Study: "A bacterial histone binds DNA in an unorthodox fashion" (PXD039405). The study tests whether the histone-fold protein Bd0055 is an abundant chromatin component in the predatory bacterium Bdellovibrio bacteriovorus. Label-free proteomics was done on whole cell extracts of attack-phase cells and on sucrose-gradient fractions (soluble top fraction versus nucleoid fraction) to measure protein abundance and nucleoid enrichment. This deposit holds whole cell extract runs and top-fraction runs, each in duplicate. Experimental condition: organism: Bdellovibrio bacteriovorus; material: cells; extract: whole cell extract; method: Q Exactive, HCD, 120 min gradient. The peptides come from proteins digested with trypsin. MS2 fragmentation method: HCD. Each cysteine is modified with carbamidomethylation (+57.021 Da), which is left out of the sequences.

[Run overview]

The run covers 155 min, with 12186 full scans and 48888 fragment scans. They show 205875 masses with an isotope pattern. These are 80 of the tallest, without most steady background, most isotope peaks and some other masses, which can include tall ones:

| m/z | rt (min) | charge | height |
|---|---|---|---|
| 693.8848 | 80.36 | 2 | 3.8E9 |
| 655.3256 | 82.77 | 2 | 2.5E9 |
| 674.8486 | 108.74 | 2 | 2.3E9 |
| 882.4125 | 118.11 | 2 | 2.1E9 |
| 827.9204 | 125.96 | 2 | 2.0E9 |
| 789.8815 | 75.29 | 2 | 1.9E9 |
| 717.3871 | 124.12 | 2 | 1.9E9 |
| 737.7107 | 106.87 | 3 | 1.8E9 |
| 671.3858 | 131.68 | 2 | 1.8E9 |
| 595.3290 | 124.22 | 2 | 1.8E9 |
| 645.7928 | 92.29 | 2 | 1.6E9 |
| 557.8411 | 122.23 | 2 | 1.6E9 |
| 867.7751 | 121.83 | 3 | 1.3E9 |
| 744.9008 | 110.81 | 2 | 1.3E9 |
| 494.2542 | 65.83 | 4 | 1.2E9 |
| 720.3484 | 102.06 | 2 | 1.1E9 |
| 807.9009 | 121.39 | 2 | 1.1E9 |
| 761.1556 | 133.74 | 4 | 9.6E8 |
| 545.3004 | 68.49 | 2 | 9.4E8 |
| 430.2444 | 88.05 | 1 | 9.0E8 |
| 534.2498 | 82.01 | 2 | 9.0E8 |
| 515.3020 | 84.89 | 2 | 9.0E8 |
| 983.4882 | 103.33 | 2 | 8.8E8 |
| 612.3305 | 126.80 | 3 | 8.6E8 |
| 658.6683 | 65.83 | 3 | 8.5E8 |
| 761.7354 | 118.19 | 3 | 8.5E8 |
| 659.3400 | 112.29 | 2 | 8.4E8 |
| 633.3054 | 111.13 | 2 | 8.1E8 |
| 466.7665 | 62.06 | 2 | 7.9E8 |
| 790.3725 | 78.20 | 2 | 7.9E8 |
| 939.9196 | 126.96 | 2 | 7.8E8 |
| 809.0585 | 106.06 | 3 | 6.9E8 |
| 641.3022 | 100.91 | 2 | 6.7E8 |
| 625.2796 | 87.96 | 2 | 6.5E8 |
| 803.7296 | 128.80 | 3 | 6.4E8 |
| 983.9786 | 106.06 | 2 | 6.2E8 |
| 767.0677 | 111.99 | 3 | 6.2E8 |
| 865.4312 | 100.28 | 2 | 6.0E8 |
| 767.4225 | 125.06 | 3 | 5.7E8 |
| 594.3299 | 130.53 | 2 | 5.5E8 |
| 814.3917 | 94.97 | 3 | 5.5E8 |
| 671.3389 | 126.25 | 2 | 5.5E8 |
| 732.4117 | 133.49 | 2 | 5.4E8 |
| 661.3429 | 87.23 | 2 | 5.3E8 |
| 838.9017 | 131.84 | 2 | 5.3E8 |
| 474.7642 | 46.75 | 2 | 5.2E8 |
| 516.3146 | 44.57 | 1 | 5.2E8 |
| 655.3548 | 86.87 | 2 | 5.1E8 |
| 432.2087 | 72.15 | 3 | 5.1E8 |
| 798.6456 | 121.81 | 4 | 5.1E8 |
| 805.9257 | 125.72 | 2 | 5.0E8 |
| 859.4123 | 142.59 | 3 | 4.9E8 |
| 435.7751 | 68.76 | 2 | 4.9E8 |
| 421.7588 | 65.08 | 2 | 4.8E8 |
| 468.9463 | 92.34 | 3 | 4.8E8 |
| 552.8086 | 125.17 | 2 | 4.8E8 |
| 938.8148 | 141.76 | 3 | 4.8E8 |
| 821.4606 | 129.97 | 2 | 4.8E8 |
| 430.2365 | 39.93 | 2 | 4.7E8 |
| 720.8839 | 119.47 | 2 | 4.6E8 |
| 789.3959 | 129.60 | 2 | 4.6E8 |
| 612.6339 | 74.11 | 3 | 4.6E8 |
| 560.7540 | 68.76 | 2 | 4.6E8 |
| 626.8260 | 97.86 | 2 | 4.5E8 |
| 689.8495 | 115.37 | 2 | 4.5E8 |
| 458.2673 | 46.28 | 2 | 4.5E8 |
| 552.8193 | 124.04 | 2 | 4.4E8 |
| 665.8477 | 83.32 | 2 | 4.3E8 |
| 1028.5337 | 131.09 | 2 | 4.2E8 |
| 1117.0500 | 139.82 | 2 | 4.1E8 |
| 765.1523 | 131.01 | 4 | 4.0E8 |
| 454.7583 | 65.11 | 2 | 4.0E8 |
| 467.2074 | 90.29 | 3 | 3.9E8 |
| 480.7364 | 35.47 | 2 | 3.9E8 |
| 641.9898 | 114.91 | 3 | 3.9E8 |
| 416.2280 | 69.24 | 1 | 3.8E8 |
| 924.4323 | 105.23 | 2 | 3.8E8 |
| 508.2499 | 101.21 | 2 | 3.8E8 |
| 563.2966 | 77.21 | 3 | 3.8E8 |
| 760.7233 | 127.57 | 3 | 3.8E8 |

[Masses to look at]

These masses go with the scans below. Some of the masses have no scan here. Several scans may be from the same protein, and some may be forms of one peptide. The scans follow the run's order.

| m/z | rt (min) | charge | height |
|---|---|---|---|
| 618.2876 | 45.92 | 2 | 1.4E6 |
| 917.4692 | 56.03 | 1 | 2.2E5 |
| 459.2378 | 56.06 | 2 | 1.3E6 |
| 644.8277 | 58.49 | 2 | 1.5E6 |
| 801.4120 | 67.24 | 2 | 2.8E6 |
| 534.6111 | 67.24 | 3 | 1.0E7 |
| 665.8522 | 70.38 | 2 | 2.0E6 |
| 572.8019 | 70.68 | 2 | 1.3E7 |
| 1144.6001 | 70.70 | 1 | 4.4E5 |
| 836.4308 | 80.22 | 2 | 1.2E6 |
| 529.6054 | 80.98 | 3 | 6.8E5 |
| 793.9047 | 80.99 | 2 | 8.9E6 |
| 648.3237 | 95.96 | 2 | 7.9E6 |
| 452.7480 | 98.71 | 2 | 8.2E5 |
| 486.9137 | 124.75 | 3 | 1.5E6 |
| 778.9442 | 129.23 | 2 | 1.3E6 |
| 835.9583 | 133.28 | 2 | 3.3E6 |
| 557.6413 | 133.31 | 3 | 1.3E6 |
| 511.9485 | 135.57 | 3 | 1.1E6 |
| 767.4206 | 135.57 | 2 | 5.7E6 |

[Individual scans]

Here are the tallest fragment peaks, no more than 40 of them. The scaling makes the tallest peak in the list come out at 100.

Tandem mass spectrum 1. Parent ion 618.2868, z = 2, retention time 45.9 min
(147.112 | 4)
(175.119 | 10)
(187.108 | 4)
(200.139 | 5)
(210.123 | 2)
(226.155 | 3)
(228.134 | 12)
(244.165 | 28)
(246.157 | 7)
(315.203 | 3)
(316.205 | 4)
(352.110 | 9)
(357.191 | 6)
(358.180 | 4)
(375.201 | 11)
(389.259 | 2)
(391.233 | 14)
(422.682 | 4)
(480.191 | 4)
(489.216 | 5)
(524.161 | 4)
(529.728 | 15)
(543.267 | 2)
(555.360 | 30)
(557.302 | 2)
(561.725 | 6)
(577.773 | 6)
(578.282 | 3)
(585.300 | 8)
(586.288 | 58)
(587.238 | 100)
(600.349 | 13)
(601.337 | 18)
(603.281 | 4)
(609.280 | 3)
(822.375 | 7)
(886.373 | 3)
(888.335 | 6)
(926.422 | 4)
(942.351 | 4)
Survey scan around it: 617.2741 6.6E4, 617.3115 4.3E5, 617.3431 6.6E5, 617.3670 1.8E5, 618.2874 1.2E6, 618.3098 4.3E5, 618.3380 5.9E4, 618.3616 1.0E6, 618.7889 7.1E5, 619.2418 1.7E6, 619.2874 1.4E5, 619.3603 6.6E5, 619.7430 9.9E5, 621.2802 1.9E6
Candidate: no reliable match

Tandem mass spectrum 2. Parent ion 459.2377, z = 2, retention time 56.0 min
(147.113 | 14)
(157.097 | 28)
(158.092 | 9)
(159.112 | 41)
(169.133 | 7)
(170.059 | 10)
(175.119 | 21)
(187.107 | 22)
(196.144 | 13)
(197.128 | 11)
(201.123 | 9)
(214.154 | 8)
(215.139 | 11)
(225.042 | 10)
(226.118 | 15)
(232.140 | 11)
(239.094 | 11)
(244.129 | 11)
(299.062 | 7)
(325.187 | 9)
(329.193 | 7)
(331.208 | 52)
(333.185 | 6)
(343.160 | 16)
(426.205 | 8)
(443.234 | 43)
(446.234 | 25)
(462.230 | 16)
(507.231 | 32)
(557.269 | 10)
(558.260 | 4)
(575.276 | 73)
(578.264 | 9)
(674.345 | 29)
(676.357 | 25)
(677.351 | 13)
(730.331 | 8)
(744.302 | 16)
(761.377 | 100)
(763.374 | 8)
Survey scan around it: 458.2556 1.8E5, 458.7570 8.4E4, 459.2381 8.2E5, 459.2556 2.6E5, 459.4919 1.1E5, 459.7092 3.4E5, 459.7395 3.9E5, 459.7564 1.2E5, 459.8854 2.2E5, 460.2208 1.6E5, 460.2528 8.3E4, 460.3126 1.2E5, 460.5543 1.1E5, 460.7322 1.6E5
Candidate: GVSVEDVGR
Confidence: high
Protein: Acriflavin resistance protein (acrD, Q6MNU1)
Interpreted peaks:
157.097 b2
158.092 y1-NH3
159.112 internal VS-CO
175.119 y1
187.107 internal VS
226.118 b3-H2O
232.140 y2
244.129 b3
325.187 b4-H2O
331.208 y3
446.234 y4
557.269 y5-H2O
575.276 y5
674.345 y6
761.377 y7

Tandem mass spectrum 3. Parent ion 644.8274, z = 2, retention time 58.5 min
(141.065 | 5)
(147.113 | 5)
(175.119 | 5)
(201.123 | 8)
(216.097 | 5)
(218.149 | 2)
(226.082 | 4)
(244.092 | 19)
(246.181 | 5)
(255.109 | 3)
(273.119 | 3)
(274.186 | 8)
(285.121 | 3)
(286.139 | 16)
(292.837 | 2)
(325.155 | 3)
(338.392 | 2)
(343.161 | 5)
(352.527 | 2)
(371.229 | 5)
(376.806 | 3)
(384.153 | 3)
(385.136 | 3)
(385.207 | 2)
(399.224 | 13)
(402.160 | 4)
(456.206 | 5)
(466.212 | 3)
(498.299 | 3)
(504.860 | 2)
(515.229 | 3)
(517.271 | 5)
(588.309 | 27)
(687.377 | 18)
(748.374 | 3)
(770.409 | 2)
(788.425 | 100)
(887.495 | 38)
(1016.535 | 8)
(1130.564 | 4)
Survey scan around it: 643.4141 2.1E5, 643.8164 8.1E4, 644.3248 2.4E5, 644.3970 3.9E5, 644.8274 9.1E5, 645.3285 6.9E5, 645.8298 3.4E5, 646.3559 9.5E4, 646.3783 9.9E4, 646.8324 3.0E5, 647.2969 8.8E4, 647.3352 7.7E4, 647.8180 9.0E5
Candidate: GTNEVTVANEVR
Confidence: high
Protein: Acriflavin resistance protein (acrD, Q6MNU1)
Interpreted peaks:
141.065 b2-H2O
175.119 y1
201.123 internal VT
216.097 internal TN
226.082 internal NE-H2O
244.092 internal NE
255.109 b3-H2O
273.119 b3
274.186 y2
343.161 internal NEV
371.229 internal VTVA
384.153 b4-H2O
385.136 b4-NH3
402.160 b4
517.271 y4
588.309 y5
687.377 y6
770.409 y7-H2O
788.425 y7
887.495 y8
1016.535 y9

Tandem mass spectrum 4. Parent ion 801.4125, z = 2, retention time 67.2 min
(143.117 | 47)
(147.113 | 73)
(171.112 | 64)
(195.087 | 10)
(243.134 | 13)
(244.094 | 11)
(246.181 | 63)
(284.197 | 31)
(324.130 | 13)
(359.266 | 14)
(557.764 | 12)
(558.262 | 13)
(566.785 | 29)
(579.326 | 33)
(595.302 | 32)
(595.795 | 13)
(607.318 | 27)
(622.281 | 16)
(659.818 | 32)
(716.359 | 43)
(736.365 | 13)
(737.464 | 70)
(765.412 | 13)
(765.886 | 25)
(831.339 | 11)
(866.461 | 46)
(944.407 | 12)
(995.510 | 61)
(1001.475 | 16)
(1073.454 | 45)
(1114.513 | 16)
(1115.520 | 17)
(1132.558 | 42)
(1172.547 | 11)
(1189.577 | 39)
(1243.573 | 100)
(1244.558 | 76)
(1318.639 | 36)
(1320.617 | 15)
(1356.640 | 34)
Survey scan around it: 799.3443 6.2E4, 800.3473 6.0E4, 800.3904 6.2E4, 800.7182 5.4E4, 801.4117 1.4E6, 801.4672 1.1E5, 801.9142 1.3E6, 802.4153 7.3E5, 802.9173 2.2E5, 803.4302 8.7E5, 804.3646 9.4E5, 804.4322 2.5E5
Candidate: AVIEGHETYNEIVK
Confidence: high
Protein: S1 motif domain-containing protein (Bd0954, Q6MPA5)
Interpreted peaks:
143.117 a2
147.113 y1
171.112 b2
195.087 internal GH
243.134 internal IE
244.094 internal NE
246.181 y2
284.197 b3
324.130 internal EGH
359.266 y3
557.764 b10 2+
558.262 b10 2+ iso1
566.785 y9 2+
579.326 a6
595.302 y10 2+
607.318 b6
622.281 b11 2+
659.818 y11 2+
716.359 y12 2+
736.365 b7
765.412 y6
765.886 y13 2+
866.461 y7
995.510 y8
1114.513 b10
1115.520 b10 iso1
1132.558 y9
1172.547 y10-NH3
1189.577 y10
1243.573 b11
1318.639 y11
1356.640 b12

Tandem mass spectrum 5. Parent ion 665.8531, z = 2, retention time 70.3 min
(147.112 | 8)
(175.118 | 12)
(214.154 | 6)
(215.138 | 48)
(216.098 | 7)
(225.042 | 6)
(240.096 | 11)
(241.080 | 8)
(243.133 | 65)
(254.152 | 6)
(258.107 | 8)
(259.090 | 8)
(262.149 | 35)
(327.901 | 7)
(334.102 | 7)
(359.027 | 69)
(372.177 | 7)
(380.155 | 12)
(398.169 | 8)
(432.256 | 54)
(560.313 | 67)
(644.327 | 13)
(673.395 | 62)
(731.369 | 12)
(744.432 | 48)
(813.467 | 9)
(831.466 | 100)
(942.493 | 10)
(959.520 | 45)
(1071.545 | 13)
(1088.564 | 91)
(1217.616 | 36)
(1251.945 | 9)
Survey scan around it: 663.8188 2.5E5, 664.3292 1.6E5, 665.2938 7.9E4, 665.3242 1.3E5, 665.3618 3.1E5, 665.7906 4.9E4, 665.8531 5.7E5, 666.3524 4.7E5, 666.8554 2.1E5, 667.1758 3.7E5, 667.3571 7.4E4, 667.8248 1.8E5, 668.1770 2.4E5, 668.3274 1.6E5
Candidate: IEEQSAIQGISR
Confidence: high
Protein: Acriflavin resistance protein (acrD, Q6MNU1)
Interpreted peaks:
175.118 y1
215.138 a2
216.098 internal QS
240.096 internal EQ-H2O
241.080 internal EE-H2O
243.133 b2
258.107 internal EQ
259.090 internal EE
262.149 y2
372.177 b3
432.256 y4
560.313 y5
673.395 y6
744.432 y7
831.466 y8
942.493 y9-NH3
959.520 y9
1071.545 y10-NH3
1088.564 y10
1217.616 y11

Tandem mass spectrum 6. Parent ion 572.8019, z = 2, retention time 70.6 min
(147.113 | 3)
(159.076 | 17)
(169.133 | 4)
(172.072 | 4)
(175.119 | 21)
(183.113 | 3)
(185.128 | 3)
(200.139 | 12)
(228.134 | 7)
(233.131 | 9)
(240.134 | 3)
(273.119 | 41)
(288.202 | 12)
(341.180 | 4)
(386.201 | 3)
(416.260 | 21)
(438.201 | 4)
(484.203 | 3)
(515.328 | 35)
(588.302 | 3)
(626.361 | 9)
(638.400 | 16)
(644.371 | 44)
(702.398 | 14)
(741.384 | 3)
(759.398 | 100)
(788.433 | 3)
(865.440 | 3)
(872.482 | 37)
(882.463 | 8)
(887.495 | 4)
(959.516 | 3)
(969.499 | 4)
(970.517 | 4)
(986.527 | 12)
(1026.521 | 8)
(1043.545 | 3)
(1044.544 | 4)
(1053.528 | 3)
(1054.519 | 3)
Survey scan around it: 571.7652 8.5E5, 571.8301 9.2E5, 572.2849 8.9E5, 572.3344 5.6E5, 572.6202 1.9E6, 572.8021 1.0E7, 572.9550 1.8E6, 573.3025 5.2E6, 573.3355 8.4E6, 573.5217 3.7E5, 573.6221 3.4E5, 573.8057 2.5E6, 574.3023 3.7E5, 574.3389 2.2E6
Candidate: TGNLDEVQIR
Confidence: high
Protein: S1 motif domain-containing protein (Bd0954, Q6MPA5)
Interpreted peaks:
159.076 b2
172.072 internal GN
175.119 y1
200.139 internal NL-CO
228.134 internal NL
273.119 b3
288.202 y2
386.201 b4
416.260 y3
484.203 b5-NH3
515.328 y4
626.361 y5-H2O
644.371 y5
741.384 y6-H2O
759.398 y6
872.482 y7
969.499 y8-NH3
986.527 y8
1026.521 y9-NH3
1043.545 y9
1044.544 y9 iso1

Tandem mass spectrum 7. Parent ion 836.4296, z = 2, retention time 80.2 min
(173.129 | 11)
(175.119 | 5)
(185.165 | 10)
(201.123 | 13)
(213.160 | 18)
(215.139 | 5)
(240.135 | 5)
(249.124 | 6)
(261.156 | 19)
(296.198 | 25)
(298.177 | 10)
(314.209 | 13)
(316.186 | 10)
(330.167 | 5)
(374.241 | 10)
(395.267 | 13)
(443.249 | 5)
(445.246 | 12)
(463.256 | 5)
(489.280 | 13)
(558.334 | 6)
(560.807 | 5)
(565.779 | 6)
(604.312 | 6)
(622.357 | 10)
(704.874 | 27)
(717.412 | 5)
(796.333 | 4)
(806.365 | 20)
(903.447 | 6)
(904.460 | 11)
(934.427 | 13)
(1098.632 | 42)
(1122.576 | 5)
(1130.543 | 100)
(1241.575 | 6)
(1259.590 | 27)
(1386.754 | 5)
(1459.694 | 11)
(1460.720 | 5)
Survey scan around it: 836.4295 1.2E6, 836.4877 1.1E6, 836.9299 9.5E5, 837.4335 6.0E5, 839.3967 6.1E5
Candidate: VLTVEPVQSDDTNVR
Confidence: high
Protein: ABC-type transporter, periplasmic component (Bd0597, Q6MQ83)
Interpreted peaks:
173.129 internal TV-CO
175.119 y1
185.165 a2
201.123 internal TV
213.160 b2
215.139 internal LT
296.198 b3-H2O
314.209 b3
330.167 internal TVE
395.267 b4-H2O
443.249 internal LTVE
489.280 y4
565.779 y10 2+
604.312 y5
806.365 y7
934.427 y8
1130.543 y10
1241.575 y11-H2O
1259.590 y11
1459.694 y13

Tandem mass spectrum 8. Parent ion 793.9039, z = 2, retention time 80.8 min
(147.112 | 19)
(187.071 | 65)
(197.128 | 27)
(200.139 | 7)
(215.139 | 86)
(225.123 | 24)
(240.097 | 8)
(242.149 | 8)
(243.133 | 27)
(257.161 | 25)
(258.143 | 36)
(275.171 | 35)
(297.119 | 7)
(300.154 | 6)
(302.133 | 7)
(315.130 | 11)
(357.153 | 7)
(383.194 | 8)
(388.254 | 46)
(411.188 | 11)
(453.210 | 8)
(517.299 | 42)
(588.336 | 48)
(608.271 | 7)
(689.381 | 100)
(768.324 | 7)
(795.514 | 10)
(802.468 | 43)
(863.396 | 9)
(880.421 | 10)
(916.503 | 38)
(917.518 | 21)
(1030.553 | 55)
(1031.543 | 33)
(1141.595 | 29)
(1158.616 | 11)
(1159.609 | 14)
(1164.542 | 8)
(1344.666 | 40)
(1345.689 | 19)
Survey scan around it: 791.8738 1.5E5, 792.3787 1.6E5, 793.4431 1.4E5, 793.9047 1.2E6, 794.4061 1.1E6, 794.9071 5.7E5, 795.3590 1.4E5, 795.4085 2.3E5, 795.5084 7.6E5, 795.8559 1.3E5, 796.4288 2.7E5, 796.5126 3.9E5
Candidate: EIGEQNNLTAEIQK
Confidence: high
Protein: S1 motif domain-containing protein (Bd0954, Q6MPA5)
Interpreted peaks:
147.112 y1
187.071 internal GE
215.139 a2
225.123 b2-H2O
242.149 internal IQ
243.133 b2
257.161 y2-H2O
258.143 y2-NH3
275.171 y2
297.119 internal GEQ-H2O
300.154 b3
302.133 internal TAE
315.130 internal GEQ
357.153 internal QNN
388.254 y3
411.188 b4-H2O
517.299 y4
588.336 y5
689.381 y6
768.324 b7-NH3
802.468 y7
880.421 b8-H2O
916.503 y8
1030.553 y9
1141.595 y10-NH3
1158.616 y10
1159.609 y10 iso1
1344.666 y12

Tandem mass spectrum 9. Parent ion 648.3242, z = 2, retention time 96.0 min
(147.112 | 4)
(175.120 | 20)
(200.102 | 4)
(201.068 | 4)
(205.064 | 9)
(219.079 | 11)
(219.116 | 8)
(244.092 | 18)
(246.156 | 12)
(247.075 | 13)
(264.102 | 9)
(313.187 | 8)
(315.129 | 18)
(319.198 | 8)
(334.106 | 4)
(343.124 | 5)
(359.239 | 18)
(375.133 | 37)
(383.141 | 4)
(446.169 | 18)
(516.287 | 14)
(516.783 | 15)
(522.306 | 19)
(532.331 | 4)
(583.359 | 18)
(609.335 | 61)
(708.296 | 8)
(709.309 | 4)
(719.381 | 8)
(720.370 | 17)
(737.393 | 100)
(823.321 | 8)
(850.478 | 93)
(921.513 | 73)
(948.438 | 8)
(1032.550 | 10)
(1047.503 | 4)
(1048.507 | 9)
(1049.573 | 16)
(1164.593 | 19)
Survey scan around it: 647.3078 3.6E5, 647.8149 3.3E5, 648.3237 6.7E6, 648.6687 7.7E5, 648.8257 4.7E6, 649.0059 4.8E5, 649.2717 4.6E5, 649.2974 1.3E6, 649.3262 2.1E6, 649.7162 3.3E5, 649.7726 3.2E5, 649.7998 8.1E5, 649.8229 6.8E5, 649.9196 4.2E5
Candidate: MDQALQSYLAR
Confidence: high
Protein: S1 motif domain-containing protein (Bd0954, Q6MPA5)
Interpreted peaks:
175.120 y1
200.102 internal QA
219.079 a2
244.092 internal DQ
246.156 y2
247.075 b2
313.187 internal QAL
315.129 internal DQA
359.239 y3
375.133 b3
446.169 b4
516.287 y9-H2O 2+
522.306 y4
609.335 y5
719.381 y6-H2O
720.370 y6-NH3
737.393 y6
850.478 y7
921.513 y8
1032.550 y9-NH3
1049.573 y9
1164.593 y10

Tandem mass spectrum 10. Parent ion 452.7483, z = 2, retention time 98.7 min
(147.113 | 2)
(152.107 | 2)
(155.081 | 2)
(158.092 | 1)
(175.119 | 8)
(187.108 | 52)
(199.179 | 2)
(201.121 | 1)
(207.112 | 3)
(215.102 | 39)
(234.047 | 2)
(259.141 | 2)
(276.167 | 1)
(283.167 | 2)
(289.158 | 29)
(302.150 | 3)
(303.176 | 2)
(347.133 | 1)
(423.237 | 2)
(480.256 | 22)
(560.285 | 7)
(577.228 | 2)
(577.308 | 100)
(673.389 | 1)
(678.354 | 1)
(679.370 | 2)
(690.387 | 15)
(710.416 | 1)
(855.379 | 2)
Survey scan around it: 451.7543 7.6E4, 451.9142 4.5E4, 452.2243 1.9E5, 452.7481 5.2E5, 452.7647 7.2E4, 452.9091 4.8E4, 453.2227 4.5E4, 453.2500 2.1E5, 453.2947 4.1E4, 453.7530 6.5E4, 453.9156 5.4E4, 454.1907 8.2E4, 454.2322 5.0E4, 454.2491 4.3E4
Candidate: DVLPGFTR
Confidence: high
Protein: ABC-type transporter, periplasmic component (Bd0597, Q6MQ83)
Interpreted peaks:
155.081 internal PG
158.092 y1-NH3
175.119 y1
187.108 a2
215.102 b2
259.141 y2-NH3
276.167 y2
289.158 y5 2+
302.150 internal PGF
423.237 y3
480.256 y4
560.285 y5-NH3
577.308 y5
690.387 y6

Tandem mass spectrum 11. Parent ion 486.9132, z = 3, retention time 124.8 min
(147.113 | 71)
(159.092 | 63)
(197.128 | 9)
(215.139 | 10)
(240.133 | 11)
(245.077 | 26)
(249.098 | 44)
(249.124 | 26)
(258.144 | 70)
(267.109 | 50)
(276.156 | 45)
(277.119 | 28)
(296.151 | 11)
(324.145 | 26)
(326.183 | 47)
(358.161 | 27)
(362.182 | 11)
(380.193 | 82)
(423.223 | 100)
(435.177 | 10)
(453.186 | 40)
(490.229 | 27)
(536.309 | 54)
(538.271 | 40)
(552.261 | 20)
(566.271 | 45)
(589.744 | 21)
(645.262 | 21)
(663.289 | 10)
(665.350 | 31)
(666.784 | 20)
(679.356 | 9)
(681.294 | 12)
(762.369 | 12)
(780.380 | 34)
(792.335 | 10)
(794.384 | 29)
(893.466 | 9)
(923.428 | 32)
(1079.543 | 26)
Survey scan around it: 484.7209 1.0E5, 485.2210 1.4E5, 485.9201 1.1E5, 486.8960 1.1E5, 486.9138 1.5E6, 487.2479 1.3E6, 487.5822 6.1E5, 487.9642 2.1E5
Candidate: LEHWLDELFEK
Confidence: high
Protein: Acriflavin resistance protein (acrD, Q6MNU1)
Interpreted peaks:
147.113 y1
159.092 immonium W
215.139 a2
245.077 internal DE
249.098 internal EH-H2O
249.124 internal FE-CO
258.144 y2-H2O
267.109 internal EH
276.156 y2
277.119 internal FE
296.151 internal HW-CO
324.145 internal HW
358.161 internal LDE
362.182 b3-H2O
380.193 b3
423.223 y3
435.177 internal EHW-H2O
453.186 internal EHW
536.309 y4
552.261 internal HWLD
566.271 b4
665.350 y5
679.356 b5
762.369 y6-H2O
780.380 y6
794.384 b6
893.466 y7
923.428 b7
1079.543 y8

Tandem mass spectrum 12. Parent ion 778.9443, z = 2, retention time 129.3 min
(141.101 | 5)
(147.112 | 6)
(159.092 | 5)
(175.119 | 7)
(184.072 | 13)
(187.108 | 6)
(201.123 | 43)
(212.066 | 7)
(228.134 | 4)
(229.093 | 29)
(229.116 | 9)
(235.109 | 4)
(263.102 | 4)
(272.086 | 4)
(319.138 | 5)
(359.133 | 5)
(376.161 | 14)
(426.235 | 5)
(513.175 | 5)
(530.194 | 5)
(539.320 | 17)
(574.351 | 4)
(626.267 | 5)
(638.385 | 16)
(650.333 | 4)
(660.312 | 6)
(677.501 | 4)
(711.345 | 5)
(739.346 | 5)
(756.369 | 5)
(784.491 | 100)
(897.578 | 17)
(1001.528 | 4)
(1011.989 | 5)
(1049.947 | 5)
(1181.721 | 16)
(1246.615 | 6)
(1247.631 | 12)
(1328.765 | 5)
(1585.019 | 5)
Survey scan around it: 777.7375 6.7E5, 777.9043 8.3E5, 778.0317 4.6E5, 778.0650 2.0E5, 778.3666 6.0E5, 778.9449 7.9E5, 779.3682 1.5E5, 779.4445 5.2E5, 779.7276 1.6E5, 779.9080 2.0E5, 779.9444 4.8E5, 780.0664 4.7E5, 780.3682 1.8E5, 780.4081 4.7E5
Candidate: NNFGNLIPLSQLVK
Confidence: fairly high
Protein: Acriflavin resistance protein (acrD, Q6MNU1)
Interpreted peaks:
147.112 y1
201.123 internal LS
212.066 b2-NH3
228.134 internal NL
229.093 b2
319.138 internal NFG
359.133 b3-NH3
376.161 b3
426.235 internal PLSQ
530.194 b5-NH3
539.320 internal PLSQL
574.351 y5
638.385 internal PLSQLV
660.312 b6
756.369 b7-NH3
784.491 y7
897.578 y8
1181.721 y11

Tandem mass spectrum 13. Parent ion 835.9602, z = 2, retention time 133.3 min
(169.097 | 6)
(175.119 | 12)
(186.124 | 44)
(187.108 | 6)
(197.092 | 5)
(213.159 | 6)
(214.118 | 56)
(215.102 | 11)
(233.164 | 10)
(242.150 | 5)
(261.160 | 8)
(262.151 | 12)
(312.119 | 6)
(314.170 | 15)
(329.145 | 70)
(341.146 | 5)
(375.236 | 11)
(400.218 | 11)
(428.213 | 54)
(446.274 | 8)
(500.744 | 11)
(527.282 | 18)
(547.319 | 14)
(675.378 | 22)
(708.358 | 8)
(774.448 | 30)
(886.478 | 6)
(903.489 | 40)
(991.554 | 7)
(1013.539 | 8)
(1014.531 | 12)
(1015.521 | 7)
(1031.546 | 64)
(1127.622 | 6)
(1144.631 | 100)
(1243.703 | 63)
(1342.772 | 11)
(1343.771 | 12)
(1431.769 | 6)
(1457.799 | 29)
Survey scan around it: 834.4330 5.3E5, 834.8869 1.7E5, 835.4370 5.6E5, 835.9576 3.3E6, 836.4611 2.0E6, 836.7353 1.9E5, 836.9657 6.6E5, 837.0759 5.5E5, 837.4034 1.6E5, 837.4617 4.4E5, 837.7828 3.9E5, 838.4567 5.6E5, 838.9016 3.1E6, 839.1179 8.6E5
Candidate: NVDVVLQEVQTALSR
Confidence: high
Protein: Acriflavin resistance protein (acrD, Q6MNU1)
Interpreted peaks:
175.119 y1
186.124 a2
187.108 internal VD-CO
197.092 b2-NH3
213.159 internal VL
214.118 b2
215.102 internal VD
242.150 internal LQ
262.151 y2
312.119 b3-NH3
314.170 internal VDV
329.145 b3
375.236 y3
400.218 a4
428.213 b4
446.274 y4
527.282 b5
547.319 y5
675.378 y6
774.448 y7
903.489 y8
1013.539 y9-H2O
1014.531 y9-NH3
1031.546 y9
1144.631 y10
1243.703 y11
1342.772 y12
1343.771 y12 iso1
1457.799 y13

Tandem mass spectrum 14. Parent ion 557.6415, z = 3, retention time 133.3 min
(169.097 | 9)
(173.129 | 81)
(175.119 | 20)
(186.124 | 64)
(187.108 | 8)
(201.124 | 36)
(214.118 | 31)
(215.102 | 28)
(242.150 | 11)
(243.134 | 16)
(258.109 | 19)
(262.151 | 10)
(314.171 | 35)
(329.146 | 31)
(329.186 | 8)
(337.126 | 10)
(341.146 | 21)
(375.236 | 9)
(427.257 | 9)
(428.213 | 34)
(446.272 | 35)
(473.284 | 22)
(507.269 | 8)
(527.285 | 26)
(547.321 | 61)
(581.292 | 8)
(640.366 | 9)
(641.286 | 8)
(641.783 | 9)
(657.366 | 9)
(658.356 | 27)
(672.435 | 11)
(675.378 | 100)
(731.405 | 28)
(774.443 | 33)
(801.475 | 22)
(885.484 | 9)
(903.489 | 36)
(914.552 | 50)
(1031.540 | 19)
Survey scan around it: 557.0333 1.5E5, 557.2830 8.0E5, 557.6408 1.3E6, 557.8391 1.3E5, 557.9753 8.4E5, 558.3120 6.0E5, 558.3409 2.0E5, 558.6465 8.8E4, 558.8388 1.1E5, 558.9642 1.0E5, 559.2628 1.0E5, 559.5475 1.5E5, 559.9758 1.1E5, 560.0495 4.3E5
The same neutral mass as scan 13, in a different charge state and at about the same time. The peaks in common include scan 13's y2, y3, y4, y5, y6, y7, y8 and y9.
Candidate: NVDVVLQEVQTALSR
Confidence: high
Protein: Acriflavin resistance protein (acrD, Q6MNU1)
Interpreted peaks:
173.129 internal LS-CO
175.119 y1
186.124 a2
187.108 internal VD-CO
201.124 internal LS
214.118 b2
215.102 internal VD
242.150 internal LQ
258.109 internal QE
262.151 y2
314.171 internal VDV
329.146 b3
329.186 y6-H2O 2+
375.236 y3
427.257 internal DVVL
428.213 b4
446.272 y4
507.269 y9-H2O 2+
527.285 b5
547.321 y5
640.366 b6
657.366 y6-H2O
658.356 y6-NH3
675.378 y6
774.443 y7
885.484 y8-H2O
903.489 y8
1031.540 y9

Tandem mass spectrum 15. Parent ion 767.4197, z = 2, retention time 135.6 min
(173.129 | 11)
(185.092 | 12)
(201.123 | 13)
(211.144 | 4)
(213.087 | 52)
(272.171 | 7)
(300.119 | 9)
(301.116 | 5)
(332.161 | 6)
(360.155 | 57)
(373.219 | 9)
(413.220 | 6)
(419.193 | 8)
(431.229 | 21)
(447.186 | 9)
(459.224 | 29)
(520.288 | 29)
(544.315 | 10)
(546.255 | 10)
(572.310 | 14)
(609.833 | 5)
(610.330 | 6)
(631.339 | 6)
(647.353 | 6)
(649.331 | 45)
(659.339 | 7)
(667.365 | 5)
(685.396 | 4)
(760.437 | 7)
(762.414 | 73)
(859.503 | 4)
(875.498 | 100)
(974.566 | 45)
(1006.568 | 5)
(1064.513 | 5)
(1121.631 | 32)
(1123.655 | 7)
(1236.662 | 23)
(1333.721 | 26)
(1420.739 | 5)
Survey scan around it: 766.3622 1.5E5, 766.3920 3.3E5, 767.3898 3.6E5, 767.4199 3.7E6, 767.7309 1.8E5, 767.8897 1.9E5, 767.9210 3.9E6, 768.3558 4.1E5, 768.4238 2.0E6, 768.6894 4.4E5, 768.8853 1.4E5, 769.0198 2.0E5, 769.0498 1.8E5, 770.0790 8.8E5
Candidate: ISPDFVLLEFTRP
Confidence: high
Protein: Glycosyltransferase RgtA/B/C/D-like domain-containing protein (Bd3831, Q6MGU0)
Interpreted peaks:
173.129 a2
185.092 internal SP
201.123 b2
213.087 internal PD
272.171 y2
300.119 internal SPD
360.155 internal PDF
373.219 y3
447.186 internal SPDF
459.224 internal PDFV
520.288 y4
572.310 internal PDFVL
609.833 y10-H2O 2+
610.330 y10-H2O 2+ iso1
649.331 y5
659.339 b6
667.365 y11 2+
685.396 internal PDFVLL
762.414 y6
875.498 y7
974.566 y8
1121.631 y9
1236.662 y10
1333.721 y11
1420.739 y12

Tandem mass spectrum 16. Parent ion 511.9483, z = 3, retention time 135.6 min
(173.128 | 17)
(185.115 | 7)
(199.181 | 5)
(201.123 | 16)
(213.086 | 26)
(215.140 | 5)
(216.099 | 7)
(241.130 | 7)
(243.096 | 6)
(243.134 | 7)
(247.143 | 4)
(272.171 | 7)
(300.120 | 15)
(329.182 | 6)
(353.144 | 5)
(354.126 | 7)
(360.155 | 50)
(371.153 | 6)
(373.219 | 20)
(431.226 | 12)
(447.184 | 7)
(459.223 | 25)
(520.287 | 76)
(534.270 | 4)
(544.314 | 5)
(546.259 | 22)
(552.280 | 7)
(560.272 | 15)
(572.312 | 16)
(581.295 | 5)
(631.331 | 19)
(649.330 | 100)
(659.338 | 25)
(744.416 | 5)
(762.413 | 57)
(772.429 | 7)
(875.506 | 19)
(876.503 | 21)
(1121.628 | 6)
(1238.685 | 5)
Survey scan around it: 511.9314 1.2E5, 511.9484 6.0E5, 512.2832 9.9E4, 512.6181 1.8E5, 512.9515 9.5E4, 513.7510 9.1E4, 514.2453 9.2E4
Same neutral mass as scan 15, in a different charge state and at about the same time. The peaks in common include that scan's b6, y2, y3, y4, y5, y6, y7 and y9.
Candidate: ISPDFVLLEFTRP
Confidence: high
Protein: Glycosyltransferase RgtA/B/C/D-like domain-containing protein (Bd3831, Q6MGU0)
Interpreted peaks:
173.128 a2
201.123 b2
213.086 internal PD
215.140 internal LE-CO
243.134 internal LE
247.143 internal FV
272.171 y2
300.120 internal SPD
360.155 internal PDF
373.219 y3
447.184 internal SPDF
459.223 internal PDFV
520.287 y4
534.270 internal EFTR
560.272 b5
572.312 internal PDFVL
649.330 y5
659.338 b6
762.413 y6
772.429 b7
875.506 y7
1121.628 y9

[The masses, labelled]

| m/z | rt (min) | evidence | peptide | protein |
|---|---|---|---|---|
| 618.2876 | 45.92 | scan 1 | not assigned | - |
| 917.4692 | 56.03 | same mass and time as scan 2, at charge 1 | GVSVEDVGR | acrD |
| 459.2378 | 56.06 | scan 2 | GVSVEDVGR | acrD |
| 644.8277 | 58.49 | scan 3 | GTNEVTVANEVR | acrD |
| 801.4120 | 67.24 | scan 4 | AVIEGHETYNEIVK | S1 motif domain-containing protein (Q6MPA5) |
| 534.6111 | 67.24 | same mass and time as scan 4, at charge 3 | AVIEGHETYNEIVK | S1 motif domain-containing protein (Q6MPA5) |
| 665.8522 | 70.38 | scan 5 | IEEQSAIQGISR | acrD |
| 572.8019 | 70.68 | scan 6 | TGNLDEVQIR | S1 motif domain-containing protein (Q6MPA5) |
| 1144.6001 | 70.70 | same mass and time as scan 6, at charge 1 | TGNLDEVQIR | S1 motif domain-containing protein (Q6MPA5) |
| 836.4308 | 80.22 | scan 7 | VLTVEPVQSDDTNVR | ABC-type transporter, periplasmic component (Q6MQ83) |
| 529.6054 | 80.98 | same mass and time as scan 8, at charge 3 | EIGEQNNLTAEIQK | S1 motif domain-containing protein (Q6MPA5) |
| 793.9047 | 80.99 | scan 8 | EIGEQNNLTAEIQK | S1 motif domain-containing protein (Q6MPA5) |
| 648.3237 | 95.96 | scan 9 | MDQALQSYLAR | S1 motif domain-containing protein (Q6MPA5) |
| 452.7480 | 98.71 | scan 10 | DVLPGFTR | ABC-type transporter, periplasmic component (Q6MQ83) |
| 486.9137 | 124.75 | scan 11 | LEHWLDELFEK | acrD |
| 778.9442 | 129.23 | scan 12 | NNFGNLIPLSQLVK | acrD |
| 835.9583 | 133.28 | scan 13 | NVDVVLQEVQTALSR | acrD |
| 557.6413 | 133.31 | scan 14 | NVDVVLQEVQTALSR | acrD |
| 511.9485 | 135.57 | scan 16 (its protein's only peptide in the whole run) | ISPDFVLLEFTRP | Glycosyltransferase RgtA/B/C/D-like domain-containing protein (Q6MGU0) (rests on one peptide) |
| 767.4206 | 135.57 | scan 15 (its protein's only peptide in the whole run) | ISPDFVLLEFTRP | Glycosyltransferase RgtA/B/C/D-like domain-containing protein (Q6MGU0) (rests on one peptide) |

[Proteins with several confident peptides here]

- Scans 2, 3, 5, 11, 12, 13 and 14: 6 peptides of Acriflavin resistance protein (acrD, Q6MNU1). These scans cover residues 111-125, 302-313, 511-521, 731-739 and 784-809 of its 1033 residues.
- Scans 4, 6, 8 and 9: 4 peptides of S1 motif domain-containing protein (Bd0954, Q6MPA5). These scans cover residues 1-11, 45-68 and 76-89 of its 780 residues.
- Scans 7 and 10: 2 peptides of ABC-type transporter, periplasmic component (Bd0597, Q6MQ83). These scans cover residues 89-96 and 148-162 of its 246 residues.